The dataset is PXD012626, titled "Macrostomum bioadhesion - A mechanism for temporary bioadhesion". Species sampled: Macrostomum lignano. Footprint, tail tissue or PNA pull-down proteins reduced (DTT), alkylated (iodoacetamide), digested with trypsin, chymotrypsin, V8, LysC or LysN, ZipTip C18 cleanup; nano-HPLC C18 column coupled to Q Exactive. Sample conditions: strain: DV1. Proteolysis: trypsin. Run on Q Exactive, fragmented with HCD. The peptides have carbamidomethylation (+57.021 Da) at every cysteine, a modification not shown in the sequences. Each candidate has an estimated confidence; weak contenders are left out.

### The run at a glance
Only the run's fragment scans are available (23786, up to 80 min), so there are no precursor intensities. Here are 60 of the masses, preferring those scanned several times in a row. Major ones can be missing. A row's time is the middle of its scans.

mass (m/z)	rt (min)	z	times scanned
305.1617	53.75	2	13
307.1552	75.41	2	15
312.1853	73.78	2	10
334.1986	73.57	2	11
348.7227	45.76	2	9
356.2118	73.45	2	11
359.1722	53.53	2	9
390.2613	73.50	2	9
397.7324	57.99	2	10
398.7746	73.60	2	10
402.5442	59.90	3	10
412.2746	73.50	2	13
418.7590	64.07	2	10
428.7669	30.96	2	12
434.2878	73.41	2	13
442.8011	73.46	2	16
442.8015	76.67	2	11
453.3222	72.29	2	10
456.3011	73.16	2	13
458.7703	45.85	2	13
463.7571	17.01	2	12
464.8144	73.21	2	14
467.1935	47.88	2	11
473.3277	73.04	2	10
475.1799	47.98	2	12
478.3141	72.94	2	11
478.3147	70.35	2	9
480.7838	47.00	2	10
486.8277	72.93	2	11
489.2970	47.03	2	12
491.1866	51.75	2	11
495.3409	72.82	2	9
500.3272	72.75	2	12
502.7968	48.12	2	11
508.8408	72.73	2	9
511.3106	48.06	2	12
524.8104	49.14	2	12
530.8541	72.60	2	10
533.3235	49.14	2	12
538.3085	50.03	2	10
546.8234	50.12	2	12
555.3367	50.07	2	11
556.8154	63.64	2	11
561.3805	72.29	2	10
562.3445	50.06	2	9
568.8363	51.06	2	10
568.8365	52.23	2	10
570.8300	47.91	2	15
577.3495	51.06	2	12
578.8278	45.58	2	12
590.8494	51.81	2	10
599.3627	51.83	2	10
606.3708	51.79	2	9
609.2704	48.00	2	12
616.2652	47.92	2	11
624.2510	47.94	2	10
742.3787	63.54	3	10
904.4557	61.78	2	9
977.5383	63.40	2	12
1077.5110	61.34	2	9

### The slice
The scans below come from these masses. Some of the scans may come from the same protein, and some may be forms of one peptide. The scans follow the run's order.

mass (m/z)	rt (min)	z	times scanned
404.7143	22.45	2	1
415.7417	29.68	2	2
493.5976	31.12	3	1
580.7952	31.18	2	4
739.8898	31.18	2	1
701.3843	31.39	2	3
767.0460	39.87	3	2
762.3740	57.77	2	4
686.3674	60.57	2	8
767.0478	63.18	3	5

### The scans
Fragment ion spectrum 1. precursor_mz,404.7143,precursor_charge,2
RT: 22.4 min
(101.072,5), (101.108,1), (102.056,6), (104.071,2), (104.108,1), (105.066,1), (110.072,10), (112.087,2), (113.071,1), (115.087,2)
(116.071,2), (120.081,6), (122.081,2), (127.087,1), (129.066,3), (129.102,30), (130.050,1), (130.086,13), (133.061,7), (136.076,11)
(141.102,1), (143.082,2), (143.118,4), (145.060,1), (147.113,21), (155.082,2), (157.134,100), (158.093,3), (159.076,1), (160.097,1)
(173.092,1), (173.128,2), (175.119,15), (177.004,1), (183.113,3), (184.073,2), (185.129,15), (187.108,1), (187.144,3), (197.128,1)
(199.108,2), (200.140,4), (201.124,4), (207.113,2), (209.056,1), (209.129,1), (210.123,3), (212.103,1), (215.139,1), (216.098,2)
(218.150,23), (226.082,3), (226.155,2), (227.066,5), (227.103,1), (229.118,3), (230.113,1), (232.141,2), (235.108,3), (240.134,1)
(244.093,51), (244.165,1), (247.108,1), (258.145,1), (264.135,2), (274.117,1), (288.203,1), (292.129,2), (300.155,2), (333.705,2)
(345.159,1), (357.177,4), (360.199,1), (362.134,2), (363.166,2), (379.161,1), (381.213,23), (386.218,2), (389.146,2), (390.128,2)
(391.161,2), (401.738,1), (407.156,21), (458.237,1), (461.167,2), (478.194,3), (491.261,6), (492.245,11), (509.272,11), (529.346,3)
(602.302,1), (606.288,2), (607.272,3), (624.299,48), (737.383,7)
Likeliest peptide: ALDQYAK
Confidence: firm
Close rivals: none in contention
Source protein: Malate dehydrogenase (A0A1I8HCV7)
Peak assignments: 147.113 [y(1)+] | 218.150 [y(2)+] | 381.213 [y(3)+] | 509.272 [y(4)+] | 624.299 [y(5)+] | 737.383 [y(6)+] | 185.129 [b(2)+] | 300.155 [b(3)+] | 129.102 [y(1)-H2O+] | 130.086 [y(1)-NH3+] | 200.140 [y(2)-H2O+] | 201.124 [y(2)-NH3+] | 491.261 [y(4)-H2O+] | 492.245 [y(4)-NH3+] | 606.288 [y(5)-H2O+] | 607.272 [y(5)-NH3+] | 157.134 [a(2)+] | 207.113 [YA-CO internal] | 216.098 [DQ-CO internal] | 229.118 [LD internal] | 235.108 [YA internal] | 244.093 [DQ internal] | 264.135 [QY-CO internal] | 292.129 [QY internal] | 357.177 [LDQ internal] | 363.166 [QYA internal] | 407.156 [DQY internal] | 478.194 [DQYA internal] | 101.072 [imm Q] | 101.108 [imm K] | 136.076 [imm Y]

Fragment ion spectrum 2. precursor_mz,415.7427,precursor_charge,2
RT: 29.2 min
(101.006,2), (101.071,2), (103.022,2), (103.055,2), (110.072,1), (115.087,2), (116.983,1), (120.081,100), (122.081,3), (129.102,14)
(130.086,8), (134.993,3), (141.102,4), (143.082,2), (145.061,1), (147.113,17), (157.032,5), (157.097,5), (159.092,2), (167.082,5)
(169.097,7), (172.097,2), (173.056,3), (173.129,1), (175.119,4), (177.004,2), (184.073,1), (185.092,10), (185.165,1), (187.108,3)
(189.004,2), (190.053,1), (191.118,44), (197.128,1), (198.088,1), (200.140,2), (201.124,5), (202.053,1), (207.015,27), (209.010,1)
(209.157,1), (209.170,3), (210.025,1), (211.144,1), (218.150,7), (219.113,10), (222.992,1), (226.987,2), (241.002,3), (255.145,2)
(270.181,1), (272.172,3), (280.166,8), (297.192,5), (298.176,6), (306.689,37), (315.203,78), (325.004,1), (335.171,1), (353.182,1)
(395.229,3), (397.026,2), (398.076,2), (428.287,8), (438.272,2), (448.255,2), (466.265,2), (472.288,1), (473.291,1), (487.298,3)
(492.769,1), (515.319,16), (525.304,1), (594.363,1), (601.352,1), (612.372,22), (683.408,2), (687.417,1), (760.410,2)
Likeliest peptide: FAPSIPAK
Confidence: firm
Close rivals: none in contention
Source protein: Malate dehydrogenase (A0A1I8HCV7)
Peak assignments: 147.113 [y(1)+] | 218.150 [y(2)+] | 315.203 [y(3)+] | 428.287 [y(4)+] | 515.319 [y(5)+] | 612.372 [y(6)+] | 306.689 [y(6)++] | 683.408 [y(7)+] | 219.113 [b(2)+] | 129.102 [y(1)-H2O+] | 130.086 [y(1)-NH3+] | 200.140 [y(2)-H2O+] | 201.124 [y(2)-NH3+] | 297.192 [y(3)-H2O+] | 298.176 [y(3)-NH3+] | 594.363 [y(6)-H2O+] | 191.118 [a(2)+] | 141.102 [AP-CO internal] | 157.097 [PS-CO internal] | 167.082 [PS-H2O internal] | 169.097 [AP internal] | 185.092 [PS internal] | 211.144 [IP internal] | 395.229 [PSIP internal] | 466.265 [PSIPA internal] | 120.081 [imm F]

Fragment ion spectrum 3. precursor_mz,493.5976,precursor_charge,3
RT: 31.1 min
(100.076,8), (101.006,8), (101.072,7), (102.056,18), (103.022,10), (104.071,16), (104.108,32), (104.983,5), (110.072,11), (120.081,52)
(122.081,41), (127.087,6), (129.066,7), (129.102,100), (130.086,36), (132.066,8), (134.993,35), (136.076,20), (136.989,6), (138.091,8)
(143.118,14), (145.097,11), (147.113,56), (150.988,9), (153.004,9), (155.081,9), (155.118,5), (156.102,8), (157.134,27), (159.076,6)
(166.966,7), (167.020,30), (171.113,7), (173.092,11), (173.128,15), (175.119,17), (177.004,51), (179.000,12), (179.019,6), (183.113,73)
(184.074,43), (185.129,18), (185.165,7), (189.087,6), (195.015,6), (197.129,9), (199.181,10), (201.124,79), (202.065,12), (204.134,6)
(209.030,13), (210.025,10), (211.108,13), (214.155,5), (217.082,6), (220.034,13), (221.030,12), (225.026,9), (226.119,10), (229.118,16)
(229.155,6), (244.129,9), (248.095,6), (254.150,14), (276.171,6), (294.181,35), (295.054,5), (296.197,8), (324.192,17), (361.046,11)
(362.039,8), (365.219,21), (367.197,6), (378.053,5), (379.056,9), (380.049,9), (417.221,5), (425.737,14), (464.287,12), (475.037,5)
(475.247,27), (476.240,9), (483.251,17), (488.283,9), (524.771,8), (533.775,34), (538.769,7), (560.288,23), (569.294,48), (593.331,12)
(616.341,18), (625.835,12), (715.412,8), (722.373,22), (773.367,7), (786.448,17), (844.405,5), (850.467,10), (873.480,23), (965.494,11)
Likeliest peptide: EVIATDKEEVAFK
Confidence: firm
Close rivals: none in contention
Source protein: Malate dehydrogenase (A0A1I8HCV7)
Peak assignments: 147.113 [y(1)+] | 294.181 [y(2)+] | 365.219 [y(3)+] | 183.113 [y(3)++] | 464.287 [y(4)+] | 593.331 [y(5)+] | 722.373 [y(6)+] | 850.467 [y(7)+] | 425.737 [y(7)++] | 965.494 [y(8)+] | 483.251 [y(8)++] | 533.775 [y(9)++] | 569.294 [y(10)++] | 625.835 [y(11)++] | 229.118 [b(2)+] | 129.102 [y(1)-H2O+] | 130.086 [y(1)-NH3+] | 276.171 [y(2)-H2O+] | 417.221 [y(7)-NH3++] | 524.771 [y(9)-H2O++] | 560.288 [y(10)-H2O++] | 211.108 [b(2)-H2O+] | 324.192 [b(3)-H2O+] | 102.056 [a(1)+] | 201.124 [a(2)+] | 120.081 [imm F]

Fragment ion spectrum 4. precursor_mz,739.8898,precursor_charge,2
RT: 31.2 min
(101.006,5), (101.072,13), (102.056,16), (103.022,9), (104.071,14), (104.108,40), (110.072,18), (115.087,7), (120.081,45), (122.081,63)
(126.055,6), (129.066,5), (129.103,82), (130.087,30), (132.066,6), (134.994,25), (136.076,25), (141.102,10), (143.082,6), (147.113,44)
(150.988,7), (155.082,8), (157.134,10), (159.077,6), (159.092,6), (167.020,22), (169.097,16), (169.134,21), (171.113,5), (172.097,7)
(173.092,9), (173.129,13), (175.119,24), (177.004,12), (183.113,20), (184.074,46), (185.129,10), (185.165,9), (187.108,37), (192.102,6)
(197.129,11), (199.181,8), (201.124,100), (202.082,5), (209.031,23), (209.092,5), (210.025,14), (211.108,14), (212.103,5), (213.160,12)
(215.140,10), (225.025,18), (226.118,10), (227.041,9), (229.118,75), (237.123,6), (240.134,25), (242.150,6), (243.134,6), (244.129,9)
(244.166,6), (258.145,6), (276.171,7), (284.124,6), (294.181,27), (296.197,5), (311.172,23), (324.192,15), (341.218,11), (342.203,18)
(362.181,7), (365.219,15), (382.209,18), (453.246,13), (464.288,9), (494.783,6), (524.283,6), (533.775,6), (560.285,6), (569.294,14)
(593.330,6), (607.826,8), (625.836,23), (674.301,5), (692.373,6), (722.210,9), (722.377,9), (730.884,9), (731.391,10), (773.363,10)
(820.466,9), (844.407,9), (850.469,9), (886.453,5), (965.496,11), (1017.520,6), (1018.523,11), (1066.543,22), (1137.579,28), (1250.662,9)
The same neutral mass as scan 3, in a different charge state and at about the same time. Shared peaks include scan 3's y(4)+, y(5)+, y(6)+, y(7)+, y(8)+, y(9)++, y(10)++ and y(11)++.
Likeliest peptide: EVIATDKEEVAFK
Confidence: firm
Close rivals: none in contention
Source protein: Malate dehydrogenase (A0A1I8HCV7)
Peak assignments: 147.113 [y(1)+] | 294.181 [y(2)+] | 365.219 [y(3)+] | 464.288 [y(4)+] | 593.330 [y(5)+] | 722.377 [y(6)+] | 850.469 [y(7)+] | 965.496 [y(8)+] | 1066.543 [y(9)+] | 533.775 [y(9)++] | 1137.579 [y(10)+] | 569.294 [y(10)++] | 1250.662 [y(11)+] | 625.836 [y(11)++] | 229.118 [b(2)+] | 342.203 [b(3)+] | 886.453 [b(8)+] | 129.103 [y(1)-H2O+] | 130.087 [y(1)-NH3+] | 276.171 [y(2)-H2O+] | 560.285 [y(10)-H2O++] | 211.108 [b(2)-H2O+] | 324.192 [b(3)-H2O+] | 102.056 [a(1)+] | 201.124 [a(2)+] | 730.884 [p-H2O++] | 120.081 [imm F] | 731.391 [p-H2O++ isotope]

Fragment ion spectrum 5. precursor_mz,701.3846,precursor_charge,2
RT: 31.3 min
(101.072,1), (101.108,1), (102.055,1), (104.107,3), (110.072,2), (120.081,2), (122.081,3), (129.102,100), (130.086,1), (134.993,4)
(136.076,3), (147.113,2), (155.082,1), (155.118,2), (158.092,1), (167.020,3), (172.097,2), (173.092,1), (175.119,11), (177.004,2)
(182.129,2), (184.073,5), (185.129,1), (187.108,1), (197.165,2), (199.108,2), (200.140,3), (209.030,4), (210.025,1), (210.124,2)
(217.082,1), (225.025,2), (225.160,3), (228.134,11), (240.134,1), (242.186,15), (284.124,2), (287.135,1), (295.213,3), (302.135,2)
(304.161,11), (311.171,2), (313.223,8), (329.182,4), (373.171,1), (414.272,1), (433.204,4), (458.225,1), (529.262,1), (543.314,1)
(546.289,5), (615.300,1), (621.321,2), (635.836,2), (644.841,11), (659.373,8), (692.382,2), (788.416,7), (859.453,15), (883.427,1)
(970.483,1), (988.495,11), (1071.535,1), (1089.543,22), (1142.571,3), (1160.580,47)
Likeliest peptide: LKATEAELIEER
Confidence: firm
Close rivals: none in contention
Source protein: Malate dehydrogenase (A0A1I8HCV7)
Peak assignments: 175.119 [y(1)+] | 304.161 [y(2)+] | 433.204 [y(3)+] | 546.289 [y(4)+] | 659.373 [y(5)+] | 788.416 [y(6)+] | 859.453 [y(7)+] | 988.495 [y(8)+] | 1089.543 [y(9)+] | 1160.580 [y(10)+] | 644.841 [y(11)++] | 242.186 [b(2)+] | 313.223 [b(3)+] | 414.272 [b(4)+] | 543.314 [b(5)+] | 158.092 [y(1)-NH3+] | 287.135 [y(2)-NH3+] | 529.262 [y(4)-NH3+] | 970.483 [y(8)-H2O+] | 1071.535 [y(9)-H2O+] | 1142.571 [y(10)-H2O+] | 635.836 [y(11)-H2O++] | 225.160 [b(2)-NH3+] | 295.213 [b(3)-H2O+] | 692.382 [p-H2O++] | 155.082 [AT-H2O internal] | 173.092 [AT internal] | 200.140 [KA internal] | 284.124 [ATE-H2O internal] | 302.135 [ATE internal] | 373.171 [ATEA internal] | 101.108 [imm K] | 102.055 [imm E]

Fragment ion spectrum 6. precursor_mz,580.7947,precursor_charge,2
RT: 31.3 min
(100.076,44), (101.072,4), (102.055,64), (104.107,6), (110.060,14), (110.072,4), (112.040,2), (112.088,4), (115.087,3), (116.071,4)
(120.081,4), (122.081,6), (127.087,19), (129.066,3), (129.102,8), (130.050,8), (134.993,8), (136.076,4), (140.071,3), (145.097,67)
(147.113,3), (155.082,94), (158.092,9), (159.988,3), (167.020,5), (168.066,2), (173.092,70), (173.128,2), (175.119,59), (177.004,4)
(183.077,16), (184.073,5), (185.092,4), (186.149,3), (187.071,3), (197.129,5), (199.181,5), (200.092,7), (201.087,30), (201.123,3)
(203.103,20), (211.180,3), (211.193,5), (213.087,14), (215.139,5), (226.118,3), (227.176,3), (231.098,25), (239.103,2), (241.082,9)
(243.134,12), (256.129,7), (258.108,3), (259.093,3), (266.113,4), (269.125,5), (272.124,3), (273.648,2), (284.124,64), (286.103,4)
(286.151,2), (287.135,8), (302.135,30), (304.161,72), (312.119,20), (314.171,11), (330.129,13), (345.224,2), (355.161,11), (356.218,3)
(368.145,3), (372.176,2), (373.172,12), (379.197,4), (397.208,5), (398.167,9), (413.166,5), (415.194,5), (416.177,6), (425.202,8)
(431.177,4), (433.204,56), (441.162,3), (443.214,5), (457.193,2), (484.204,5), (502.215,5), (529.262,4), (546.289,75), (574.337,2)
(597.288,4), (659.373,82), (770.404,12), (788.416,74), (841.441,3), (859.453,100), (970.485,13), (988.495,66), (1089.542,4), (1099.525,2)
Against scan 5, this peptide measures about 241.18 Da lighter. Recurring here: scan 5's y(2)+, y(3)+, y(4)+, y(5)+, y(6)+, y(7)+, y(8)+ and y(9)+. Shifted by that mass: scan 5's b(4)+ to 173.092 (b(2)+ here), b(5)+ to 302.135 (b(3)+ here).
Likeliest peptide: ATEAELIEER
Confidence: firm
Close rivals: none in contention
Source protein: Malate dehydrogenase (A0A1I8HCV7)
Peak assignments: 175.119 [y(1)+] | 304.161 [y(2)+] | 433.204 [y(3)+] | 546.289 [y(4)+] | 659.373 [y(5)+] | 788.416 [y(6)+] | 859.453 [y(7)+] | 988.495 [y(8)+] | 1089.542 [y(9)+] | 173.092 [b(2)+] | 302.135 [b(3)+] | 373.172 [b(4)+] | 502.215 [b(5)+] | 158.092 [y(1)-NH3+] | 286.151 [y(2)-H2O+] | 287.135 [y(2)-NH3+] | 415.194 [y(3)-H2O+] | 416.177 [y(3)-NH3+] | 529.262 [y(4)-NH3+] | 770.404 [y(6)-H2O+] | 841.441 [y(7)-H2O+] | 970.485 [y(8)-H2O+] | 155.082 [b(2)-H2O+] | 284.124 [b(3)-H2O+] | 355.161 [b(4)-H2O+] | 484.204 [b(5)-H2O+] | 597.288 [b(6)-H2O+] | 145.097 [a(2)+] | 183.077 [EA-H2O internal] | 199.181 [LI-CO internal] | 201.087 [EA internal] | 203.103 [TE-CO internal] | 213.087 [TE-H2O internal] | 215.139 [EL-CO internal] | 227.176 [LI internal] | 231.098 [TE internal] | 241.082 [EE-H2O internal] | 243.134 [EL internal] | 259.093 [EE internal] | 312.119 [EAE-H2O internal] | 314.171 [AEL internal] | 330.129 [EAE internal] | 356.218 [ELI internal] | 372.176 [IEE internal] | 431.177 [TEAE internal] | 443.214 [EAEL internal] | 102.055 [imm E] | 112.088 [imm R-NH3]

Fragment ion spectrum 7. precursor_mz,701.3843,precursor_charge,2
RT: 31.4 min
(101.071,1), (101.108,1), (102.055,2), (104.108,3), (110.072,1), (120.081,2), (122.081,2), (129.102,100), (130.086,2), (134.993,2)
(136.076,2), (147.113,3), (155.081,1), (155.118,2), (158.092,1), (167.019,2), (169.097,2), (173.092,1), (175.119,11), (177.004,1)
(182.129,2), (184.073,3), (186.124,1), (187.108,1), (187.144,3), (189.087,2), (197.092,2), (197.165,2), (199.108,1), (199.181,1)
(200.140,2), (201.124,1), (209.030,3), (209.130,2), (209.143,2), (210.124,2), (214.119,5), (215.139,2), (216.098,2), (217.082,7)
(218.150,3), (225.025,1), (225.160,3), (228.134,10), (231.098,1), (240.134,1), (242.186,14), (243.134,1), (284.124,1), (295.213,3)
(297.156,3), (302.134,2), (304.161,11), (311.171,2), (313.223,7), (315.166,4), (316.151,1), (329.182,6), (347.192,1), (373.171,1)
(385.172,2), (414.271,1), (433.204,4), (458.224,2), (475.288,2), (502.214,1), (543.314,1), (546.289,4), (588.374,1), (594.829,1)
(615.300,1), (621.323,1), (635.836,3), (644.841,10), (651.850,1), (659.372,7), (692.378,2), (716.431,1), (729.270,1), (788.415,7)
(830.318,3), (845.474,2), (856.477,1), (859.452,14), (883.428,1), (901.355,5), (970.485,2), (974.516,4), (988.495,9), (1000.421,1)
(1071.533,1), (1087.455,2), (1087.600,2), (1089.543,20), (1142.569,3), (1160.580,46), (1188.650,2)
Same precursor as scan 5 and at about the same time. The peaks in common include that scan's y(4)+, y(5)+, y(6)+, y(7)+, y(8)+, y(9)+, y(10)+ and y(11)++.
Likeliest peptide: LKATEAELIEER
Confidence: firm
Close rivals: none in contention
Source protein: Malate dehydrogenase (A0A1I8HCV7)
Peak assignments: 175.119 [y(1)+] | 304.161 [y(2)+] | 433.204 [y(3)+] | 546.289 [y(4)+] | 659.372 [y(5)+] | 788.415 [y(6)+] | 859.452 [y(7)+] | 988.495 [y(8)+] | 1089.543 [y(9)+] | 1160.580 [y(10)+] | 644.841 [y(11)++] | 242.186 [b(2)+] | 313.223 [b(3)+] | 414.271 [b(4)+] | 543.314 [b(5)+] | 856.477 [b(8)+] | 158.092 [y(1)-NH3+] | 970.485 [y(8)-H2O+] | 1071.533 [y(9)-H2O+] | 1142.569 [y(10)-H2O+] | 635.836 [y(11)-H2O++] | 225.160 [b(2)-NH3+] | 295.213 [b(3)-H2O+] | 692.378 [p-H2O++] | 155.081 [AT-H2O internal] | 173.092 [AT internal] | 200.140 [KA internal] | 215.139 [EL-CO internal] | 231.098 [TE internal] | 243.134 [EL internal] | 284.124 [ATE-H2O internal] | 302.134 [ATE internal] | 373.171 [ATEA internal] | 101.108 [imm K] | 102.055 [imm E]
Looks chimeric with: VNTLEEQLKEAK (2+, m/z 701.38): 147.113 [y(1)+] | 214.119 [b(2)+] | 218.150 [y(2)+] | 315.166 [b(3)+] | 347.192 [y(3)+] | 475.288 [y(4)+] | 588.374 [y(5)+] | 716.431 [y(6)+] | 845.474 [y(7)+] | 974.516 [y(8)+] | 1087.600 [y(9)+] | 1188.650 [y(10)+]

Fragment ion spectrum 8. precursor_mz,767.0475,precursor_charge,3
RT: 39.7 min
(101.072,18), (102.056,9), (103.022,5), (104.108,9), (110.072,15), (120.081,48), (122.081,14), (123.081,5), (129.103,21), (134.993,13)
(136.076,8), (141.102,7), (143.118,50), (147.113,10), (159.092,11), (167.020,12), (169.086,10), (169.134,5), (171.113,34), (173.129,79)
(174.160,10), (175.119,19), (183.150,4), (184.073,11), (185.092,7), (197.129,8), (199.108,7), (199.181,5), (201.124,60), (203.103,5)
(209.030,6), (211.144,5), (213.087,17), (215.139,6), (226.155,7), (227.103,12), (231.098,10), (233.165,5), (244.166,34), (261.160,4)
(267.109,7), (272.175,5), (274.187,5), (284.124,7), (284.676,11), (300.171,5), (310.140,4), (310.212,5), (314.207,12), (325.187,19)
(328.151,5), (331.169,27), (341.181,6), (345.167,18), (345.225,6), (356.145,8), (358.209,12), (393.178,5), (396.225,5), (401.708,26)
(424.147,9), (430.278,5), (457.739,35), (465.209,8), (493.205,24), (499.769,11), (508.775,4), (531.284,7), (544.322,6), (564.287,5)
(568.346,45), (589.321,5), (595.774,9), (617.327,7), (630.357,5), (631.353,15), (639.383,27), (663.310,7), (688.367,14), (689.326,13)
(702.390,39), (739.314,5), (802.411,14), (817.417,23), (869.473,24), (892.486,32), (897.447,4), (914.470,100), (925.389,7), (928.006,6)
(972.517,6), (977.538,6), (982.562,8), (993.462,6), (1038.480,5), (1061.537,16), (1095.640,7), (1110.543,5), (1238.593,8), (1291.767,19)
Likeliest peptide: TVIWGNHSNTQFPDASNGVVR
Confidence: firm
Close rivals: none in contention
Source protein: Malate dehydrogenase (A0A1I8HCV7)
Peak assignments: 175.119 [y(1)+] | 274.187 [y(2)+] | 430.278 [y(4)+] | 544.322 [y(5)+] | 631.353 [y(6)+] | 702.390 [y(7)+] | 817.417 [y(8)+] | 914.470 [y(9)+] | 457.739 [y(9)++] | 1061.537 [y(10)+] | 993.462 [y(18)++] | 201.124 [b(2)+] | 314.207 [b(3)+] | 1110.543 [b(10)+] | 1238.593 [b(11)+] | 897.447 [y(9)-NH3+] | 173.129 [a(2)+] | 284.124 [PDA internal] | 101.072 [imm Q] | 110.072 [imm H] | 120.081 [imm F] | 159.092 [imm W]

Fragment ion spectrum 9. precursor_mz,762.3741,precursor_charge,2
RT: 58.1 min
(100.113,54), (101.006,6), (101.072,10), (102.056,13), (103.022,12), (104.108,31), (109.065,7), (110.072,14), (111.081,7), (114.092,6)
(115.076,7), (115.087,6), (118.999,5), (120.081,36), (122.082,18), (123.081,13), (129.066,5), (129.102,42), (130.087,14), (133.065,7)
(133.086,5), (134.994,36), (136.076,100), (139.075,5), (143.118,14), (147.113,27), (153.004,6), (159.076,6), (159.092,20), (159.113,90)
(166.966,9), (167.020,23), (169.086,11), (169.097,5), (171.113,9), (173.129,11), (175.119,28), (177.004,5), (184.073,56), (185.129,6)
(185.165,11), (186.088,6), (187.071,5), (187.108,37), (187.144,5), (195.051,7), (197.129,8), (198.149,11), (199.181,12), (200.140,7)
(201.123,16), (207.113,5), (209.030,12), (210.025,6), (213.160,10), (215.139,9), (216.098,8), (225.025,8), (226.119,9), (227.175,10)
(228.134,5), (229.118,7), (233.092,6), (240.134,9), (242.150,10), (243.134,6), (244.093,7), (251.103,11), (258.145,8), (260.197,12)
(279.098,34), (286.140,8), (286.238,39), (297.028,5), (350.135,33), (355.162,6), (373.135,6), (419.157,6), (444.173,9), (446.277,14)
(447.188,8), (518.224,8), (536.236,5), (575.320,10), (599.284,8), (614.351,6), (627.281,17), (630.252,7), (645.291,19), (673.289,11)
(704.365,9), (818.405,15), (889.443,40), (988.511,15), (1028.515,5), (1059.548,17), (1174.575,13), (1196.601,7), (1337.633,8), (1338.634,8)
Likeliest peptide: SVYDAVANEEWLK
Confidence: firm
Close rivals: none in contention
Source protein: Malate dehydrogenase (A0A1I8HCV7)
Peak assignments: 147.113 [y(1)+] | 260.197 [y(2)+] | 446.277 [y(3)+] | 575.320 [y(4)+] | 704.365 [y(5)+] | 818.405 [y(6)+] | 889.443 [y(7)+] | 988.511 [y(8)+] | 1059.548 [y(9)+] | 1174.575 [y(10)+] | 1337.633 [y(11)+] | 187.108 [b(2)+] | 536.236 [b(5)+] | 129.102 [y(1)-H2O+] | 130.087 [y(1)-NH3+] | 169.097 [b(2)-H2O+] | 447.188 [b(4)-H2O+] | 518.224 [b(5)-H2O+] | 159.113 [a(2)+] | 242.150 [AVA internal] | 286.140 [DAV internal] | 350.135 [YDA internal] | 373.135 [NEE internal] | 444.173 [ANEE internal] | 102.056 [imm E] | 136.076 [imm Y] | 159.092 [imm W] | 1338.634 [y(11)+ isotope]

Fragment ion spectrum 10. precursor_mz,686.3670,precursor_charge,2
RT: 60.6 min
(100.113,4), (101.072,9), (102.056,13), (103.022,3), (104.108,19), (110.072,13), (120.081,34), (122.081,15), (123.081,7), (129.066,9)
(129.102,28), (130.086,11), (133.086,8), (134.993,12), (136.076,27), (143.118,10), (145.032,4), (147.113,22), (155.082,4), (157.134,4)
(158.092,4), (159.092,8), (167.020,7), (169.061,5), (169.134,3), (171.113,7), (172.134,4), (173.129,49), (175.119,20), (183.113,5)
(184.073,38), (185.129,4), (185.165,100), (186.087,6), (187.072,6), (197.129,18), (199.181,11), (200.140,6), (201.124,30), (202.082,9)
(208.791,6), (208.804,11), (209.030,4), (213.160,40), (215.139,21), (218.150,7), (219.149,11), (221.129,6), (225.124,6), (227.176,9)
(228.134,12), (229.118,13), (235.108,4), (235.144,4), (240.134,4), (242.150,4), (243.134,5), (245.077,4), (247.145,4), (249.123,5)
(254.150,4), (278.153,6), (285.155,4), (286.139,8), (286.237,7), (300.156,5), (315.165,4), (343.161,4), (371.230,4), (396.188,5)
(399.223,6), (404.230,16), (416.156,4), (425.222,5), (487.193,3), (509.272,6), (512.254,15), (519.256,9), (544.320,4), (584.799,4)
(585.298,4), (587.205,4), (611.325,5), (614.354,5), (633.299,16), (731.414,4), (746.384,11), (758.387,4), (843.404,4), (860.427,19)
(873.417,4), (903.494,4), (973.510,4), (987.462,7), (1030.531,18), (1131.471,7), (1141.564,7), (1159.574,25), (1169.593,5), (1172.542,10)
Likeliest peptide: IVEGLNLNDWAK
Confidence: firm
Close rivals: none in contention
Source protein: Malate dehydrogenase (A0A1I8HCV7)
Peak assignments: 147.113 [y(1)+] | 218.150 [y(2)+] | 404.230 [y(3)+] | 519.256 [y(4)+] | 633.299 [y(5)+] | 746.384 [y(6)+] | 860.427 [y(7)+] | 973.510 [y(8)+] | 1030.531 [y(9)+] | 1159.574 [y(10)+] | 213.160 [b(2)+] | 399.223 [b(4)+] | 129.102 [y(1)-H2O+] | 130.086 [y(1)-NH3+] | 200.140 [y(2)-H2O+] | 201.124 [y(2)-NH3+] | 843.404 [y(7)-NH3+] | 1141.564 [y(10)-H2O+] | 185.165 [a(2)+] | 371.230 [a(4)+] | 285.155 [GLN internal] | 286.139 [VEG internal] | 300.156 [EGL internal] | 343.161 [LND internal] | 416.156 [NDW internal] | 487.193 [NDWA internal] | 102.056 [imm E] | 159.092 [imm W]
Looks chimeric with: SLGQNDFVSFMK (2+, m/z 686.83): 278.153 [y(2)+] | 425.222 [y(3)+] | 512.254 [y(4)+] | 611.325 [y(5)+] | 758.387 [y(6)+] | 873.417 [y(7)+] | 987.462 [y(8)+] | 1172.542 [y(10)+]

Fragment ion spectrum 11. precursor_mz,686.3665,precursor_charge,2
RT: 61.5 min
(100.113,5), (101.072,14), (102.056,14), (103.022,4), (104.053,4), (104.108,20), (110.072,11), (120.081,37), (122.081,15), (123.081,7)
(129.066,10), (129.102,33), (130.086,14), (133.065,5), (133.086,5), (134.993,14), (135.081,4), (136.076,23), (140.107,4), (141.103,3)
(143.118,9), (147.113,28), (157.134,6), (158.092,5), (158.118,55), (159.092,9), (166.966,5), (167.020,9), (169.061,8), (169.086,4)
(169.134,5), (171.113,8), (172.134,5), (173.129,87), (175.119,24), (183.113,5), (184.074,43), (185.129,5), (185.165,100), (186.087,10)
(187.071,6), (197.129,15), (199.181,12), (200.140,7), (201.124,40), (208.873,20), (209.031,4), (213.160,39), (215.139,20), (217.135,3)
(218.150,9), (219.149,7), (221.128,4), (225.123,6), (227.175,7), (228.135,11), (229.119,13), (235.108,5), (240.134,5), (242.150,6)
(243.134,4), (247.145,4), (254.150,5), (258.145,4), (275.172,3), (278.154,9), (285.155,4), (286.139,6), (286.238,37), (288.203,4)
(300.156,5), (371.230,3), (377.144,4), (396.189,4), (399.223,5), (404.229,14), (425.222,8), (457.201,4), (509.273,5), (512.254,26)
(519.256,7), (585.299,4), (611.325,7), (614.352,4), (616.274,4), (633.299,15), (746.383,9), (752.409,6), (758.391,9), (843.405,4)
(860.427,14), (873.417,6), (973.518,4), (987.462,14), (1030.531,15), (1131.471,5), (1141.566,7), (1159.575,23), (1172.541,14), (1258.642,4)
The same precursor as scan 10. Shared peaks include scan 10's y(3)+, y(4)+, y(5)+, y(6)+, y(7)+, y(8)+, y(9)+ and y(10)+.
Likeliest peptide: IVEGLNLNDWAK
Confidence: firm
Close rivals: none in contention
Source protein: Malate dehydrogenase (A0A1I8HCV7)
Peak assignments: 147.113 [y(1)+] | 218.150 [y(2)+] | 404.229 [y(3)+] | 519.256 [y(4)+] | 633.299 [y(5)+] | 746.383 [y(6)+] | 860.427 [y(7)+] | 973.518 [y(8)+] | 1030.531 [y(9)+] | 1159.575 [y(10)+] | 1258.642 [y(11)+] | 213.160 [b(2)+] | 399.223 [b(4)+] | 129.102 [y(1)-H2O+] | 130.086 [y(1)-NH3+] | 200.140 [y(2)-H2O+] | 201.124 [y(2)-NH3+] | 616.274 [y(5)-NH3+] | 843.405 [y(7)-NH3+] | 1141.566 [y(10)-H2O+] | 185.165 [a(2)+] | 371.230 [a(4)+] | 285.155 [GLN internal] | 286.139 [VEG internal] | 300.156 [EGL internal] | 457.201 [NLND internal] | 102.056 [imm E] | 159.092 [imm W]
Looks chimeric with: SLGQNDFVSFMK (2+, m/z 686.83): 258.145 [b(3)+] | 278.154 [y(2)+] | 425.222 [y(3)+] | 512.254 [y(4)+] | 611.325 [y(5)+] | 758.391 [y(6)+] | 873.417 [y(7)+] | 987.462 [y(8)+] | 1172.541 [y(10)+]

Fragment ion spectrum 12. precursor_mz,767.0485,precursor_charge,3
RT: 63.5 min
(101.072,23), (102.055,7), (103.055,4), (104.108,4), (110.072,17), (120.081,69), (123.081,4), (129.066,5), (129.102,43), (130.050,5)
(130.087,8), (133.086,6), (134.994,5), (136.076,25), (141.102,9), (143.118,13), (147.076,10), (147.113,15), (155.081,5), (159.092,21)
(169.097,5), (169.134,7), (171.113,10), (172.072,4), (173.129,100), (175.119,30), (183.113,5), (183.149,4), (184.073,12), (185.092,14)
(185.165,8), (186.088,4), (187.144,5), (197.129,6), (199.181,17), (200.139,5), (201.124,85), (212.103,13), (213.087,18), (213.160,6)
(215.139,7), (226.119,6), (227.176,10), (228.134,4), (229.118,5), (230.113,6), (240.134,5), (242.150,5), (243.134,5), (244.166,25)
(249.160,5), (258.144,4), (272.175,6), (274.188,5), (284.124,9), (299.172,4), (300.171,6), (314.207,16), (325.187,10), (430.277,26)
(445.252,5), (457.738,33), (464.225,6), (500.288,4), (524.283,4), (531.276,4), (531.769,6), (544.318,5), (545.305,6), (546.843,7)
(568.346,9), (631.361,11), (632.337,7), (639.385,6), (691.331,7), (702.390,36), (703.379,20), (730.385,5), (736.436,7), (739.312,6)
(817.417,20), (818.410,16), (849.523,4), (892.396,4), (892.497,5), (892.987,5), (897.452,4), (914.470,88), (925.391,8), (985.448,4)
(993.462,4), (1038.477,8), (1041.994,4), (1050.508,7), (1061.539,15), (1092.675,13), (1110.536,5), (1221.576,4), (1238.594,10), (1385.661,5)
The same precursor as scan 8, but 24 min later. Shared peaks include scan 8's y(4)+, y(5)+, y(7)+, y(8)+, y(9)+, y(9)++, y(10)+ and y(18)++.
Likeliest peptide: TVIWGNHSNTQFPDASNGVVR
Confidence: firm
Close rivals: none in contention
Source protein: Malate dehydrogenase (A0A1I8HCV7)
Peak assignments: 175.119 [y(1)+] | 274.188 [y(2)+] | 430.277 [y(4)+] | 544.318 [y(5)+] | 702.390 [y(7)+] | 817.417 [y(8)+] | 914.470 [y(9)+] | 457.738 [y(9)++] | 1061.539 [y(10)+] | 531.276 [y(10)++] | 993.462 [y(18)++] | 201.124 [b(2)+] | 314.207 [b(3)+] | 500.288 [b(4)+] | 1110.536 [b(10)+] | 1238.594 [b(11)+] | 1385.661 [b(12)+] | 897.452 [y(9)-NH3+] | 183.113 [b(2)-H2O+] | 1221.576 [b(11)-NH3+] | 173.129 [a(2)+] | 172.072 [GN internal] | 185.092 [PD-CO internal] | 185.165 [VI-CO internal] | 212.103 [TQ-H2O internal] | 213.087 [PD internal] | 213.160 [VI internal] | 230.113 [TQ internal] | 272.175 [IW-CO internal] | 284.124 [PDA internal] | 300.171 [IW internal] | 101.072 [imm Q] | 110.072 [imm H] | 120.081 [imm F] | 159.092 [imm W]

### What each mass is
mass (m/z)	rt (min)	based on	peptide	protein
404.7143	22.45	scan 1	ALDQYAK	Malate dehydrogenase (A0A1I8HCV7)
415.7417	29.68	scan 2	FAPSIPAK	Malate dehydrogenase (A0A1I8HCV7)
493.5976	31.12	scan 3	EVIATDKEEVAFK	Malate dehydrogenase (A0A1I8HCV7)
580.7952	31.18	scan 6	ATEAELIEER	Malate dehydrogenase (A0A1I8HCV7)
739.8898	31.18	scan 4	EVIATDKEEVAFK	Malate dehydrogenase (A0A1I8HCV7)
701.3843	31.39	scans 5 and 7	LKATEAELIEER	Malate dehydrogenase (A0A1I8HCV7)
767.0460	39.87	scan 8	TVIWGNHSNTQFPDASNGVVR	Malate dehydrogenase (A0A1I8HCV7)
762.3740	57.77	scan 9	SVYDAVANEEWLK	Malate dehydrogenase (A0A1I8HCV7)
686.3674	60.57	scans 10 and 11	IVEGLNLNDWAK	Malate dehydrogenase (A0A1I8HCV7)
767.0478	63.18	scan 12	TVIWGNHSNTQFPDASNGVVR	Malate dehydrogenase (A0A1I8HCV7)

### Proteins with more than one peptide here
- Scans 1, 2, 3, 4, 5, 6, 7, 8, 9, 10, 11 and 12: 8 peptides of Malate dehydrogenase (A0A1I8HCV7). These scans cover residues 64-76, 112-118, 140-147, 178-198, 206-218, 297-308 and 311-322 of its 331 residues.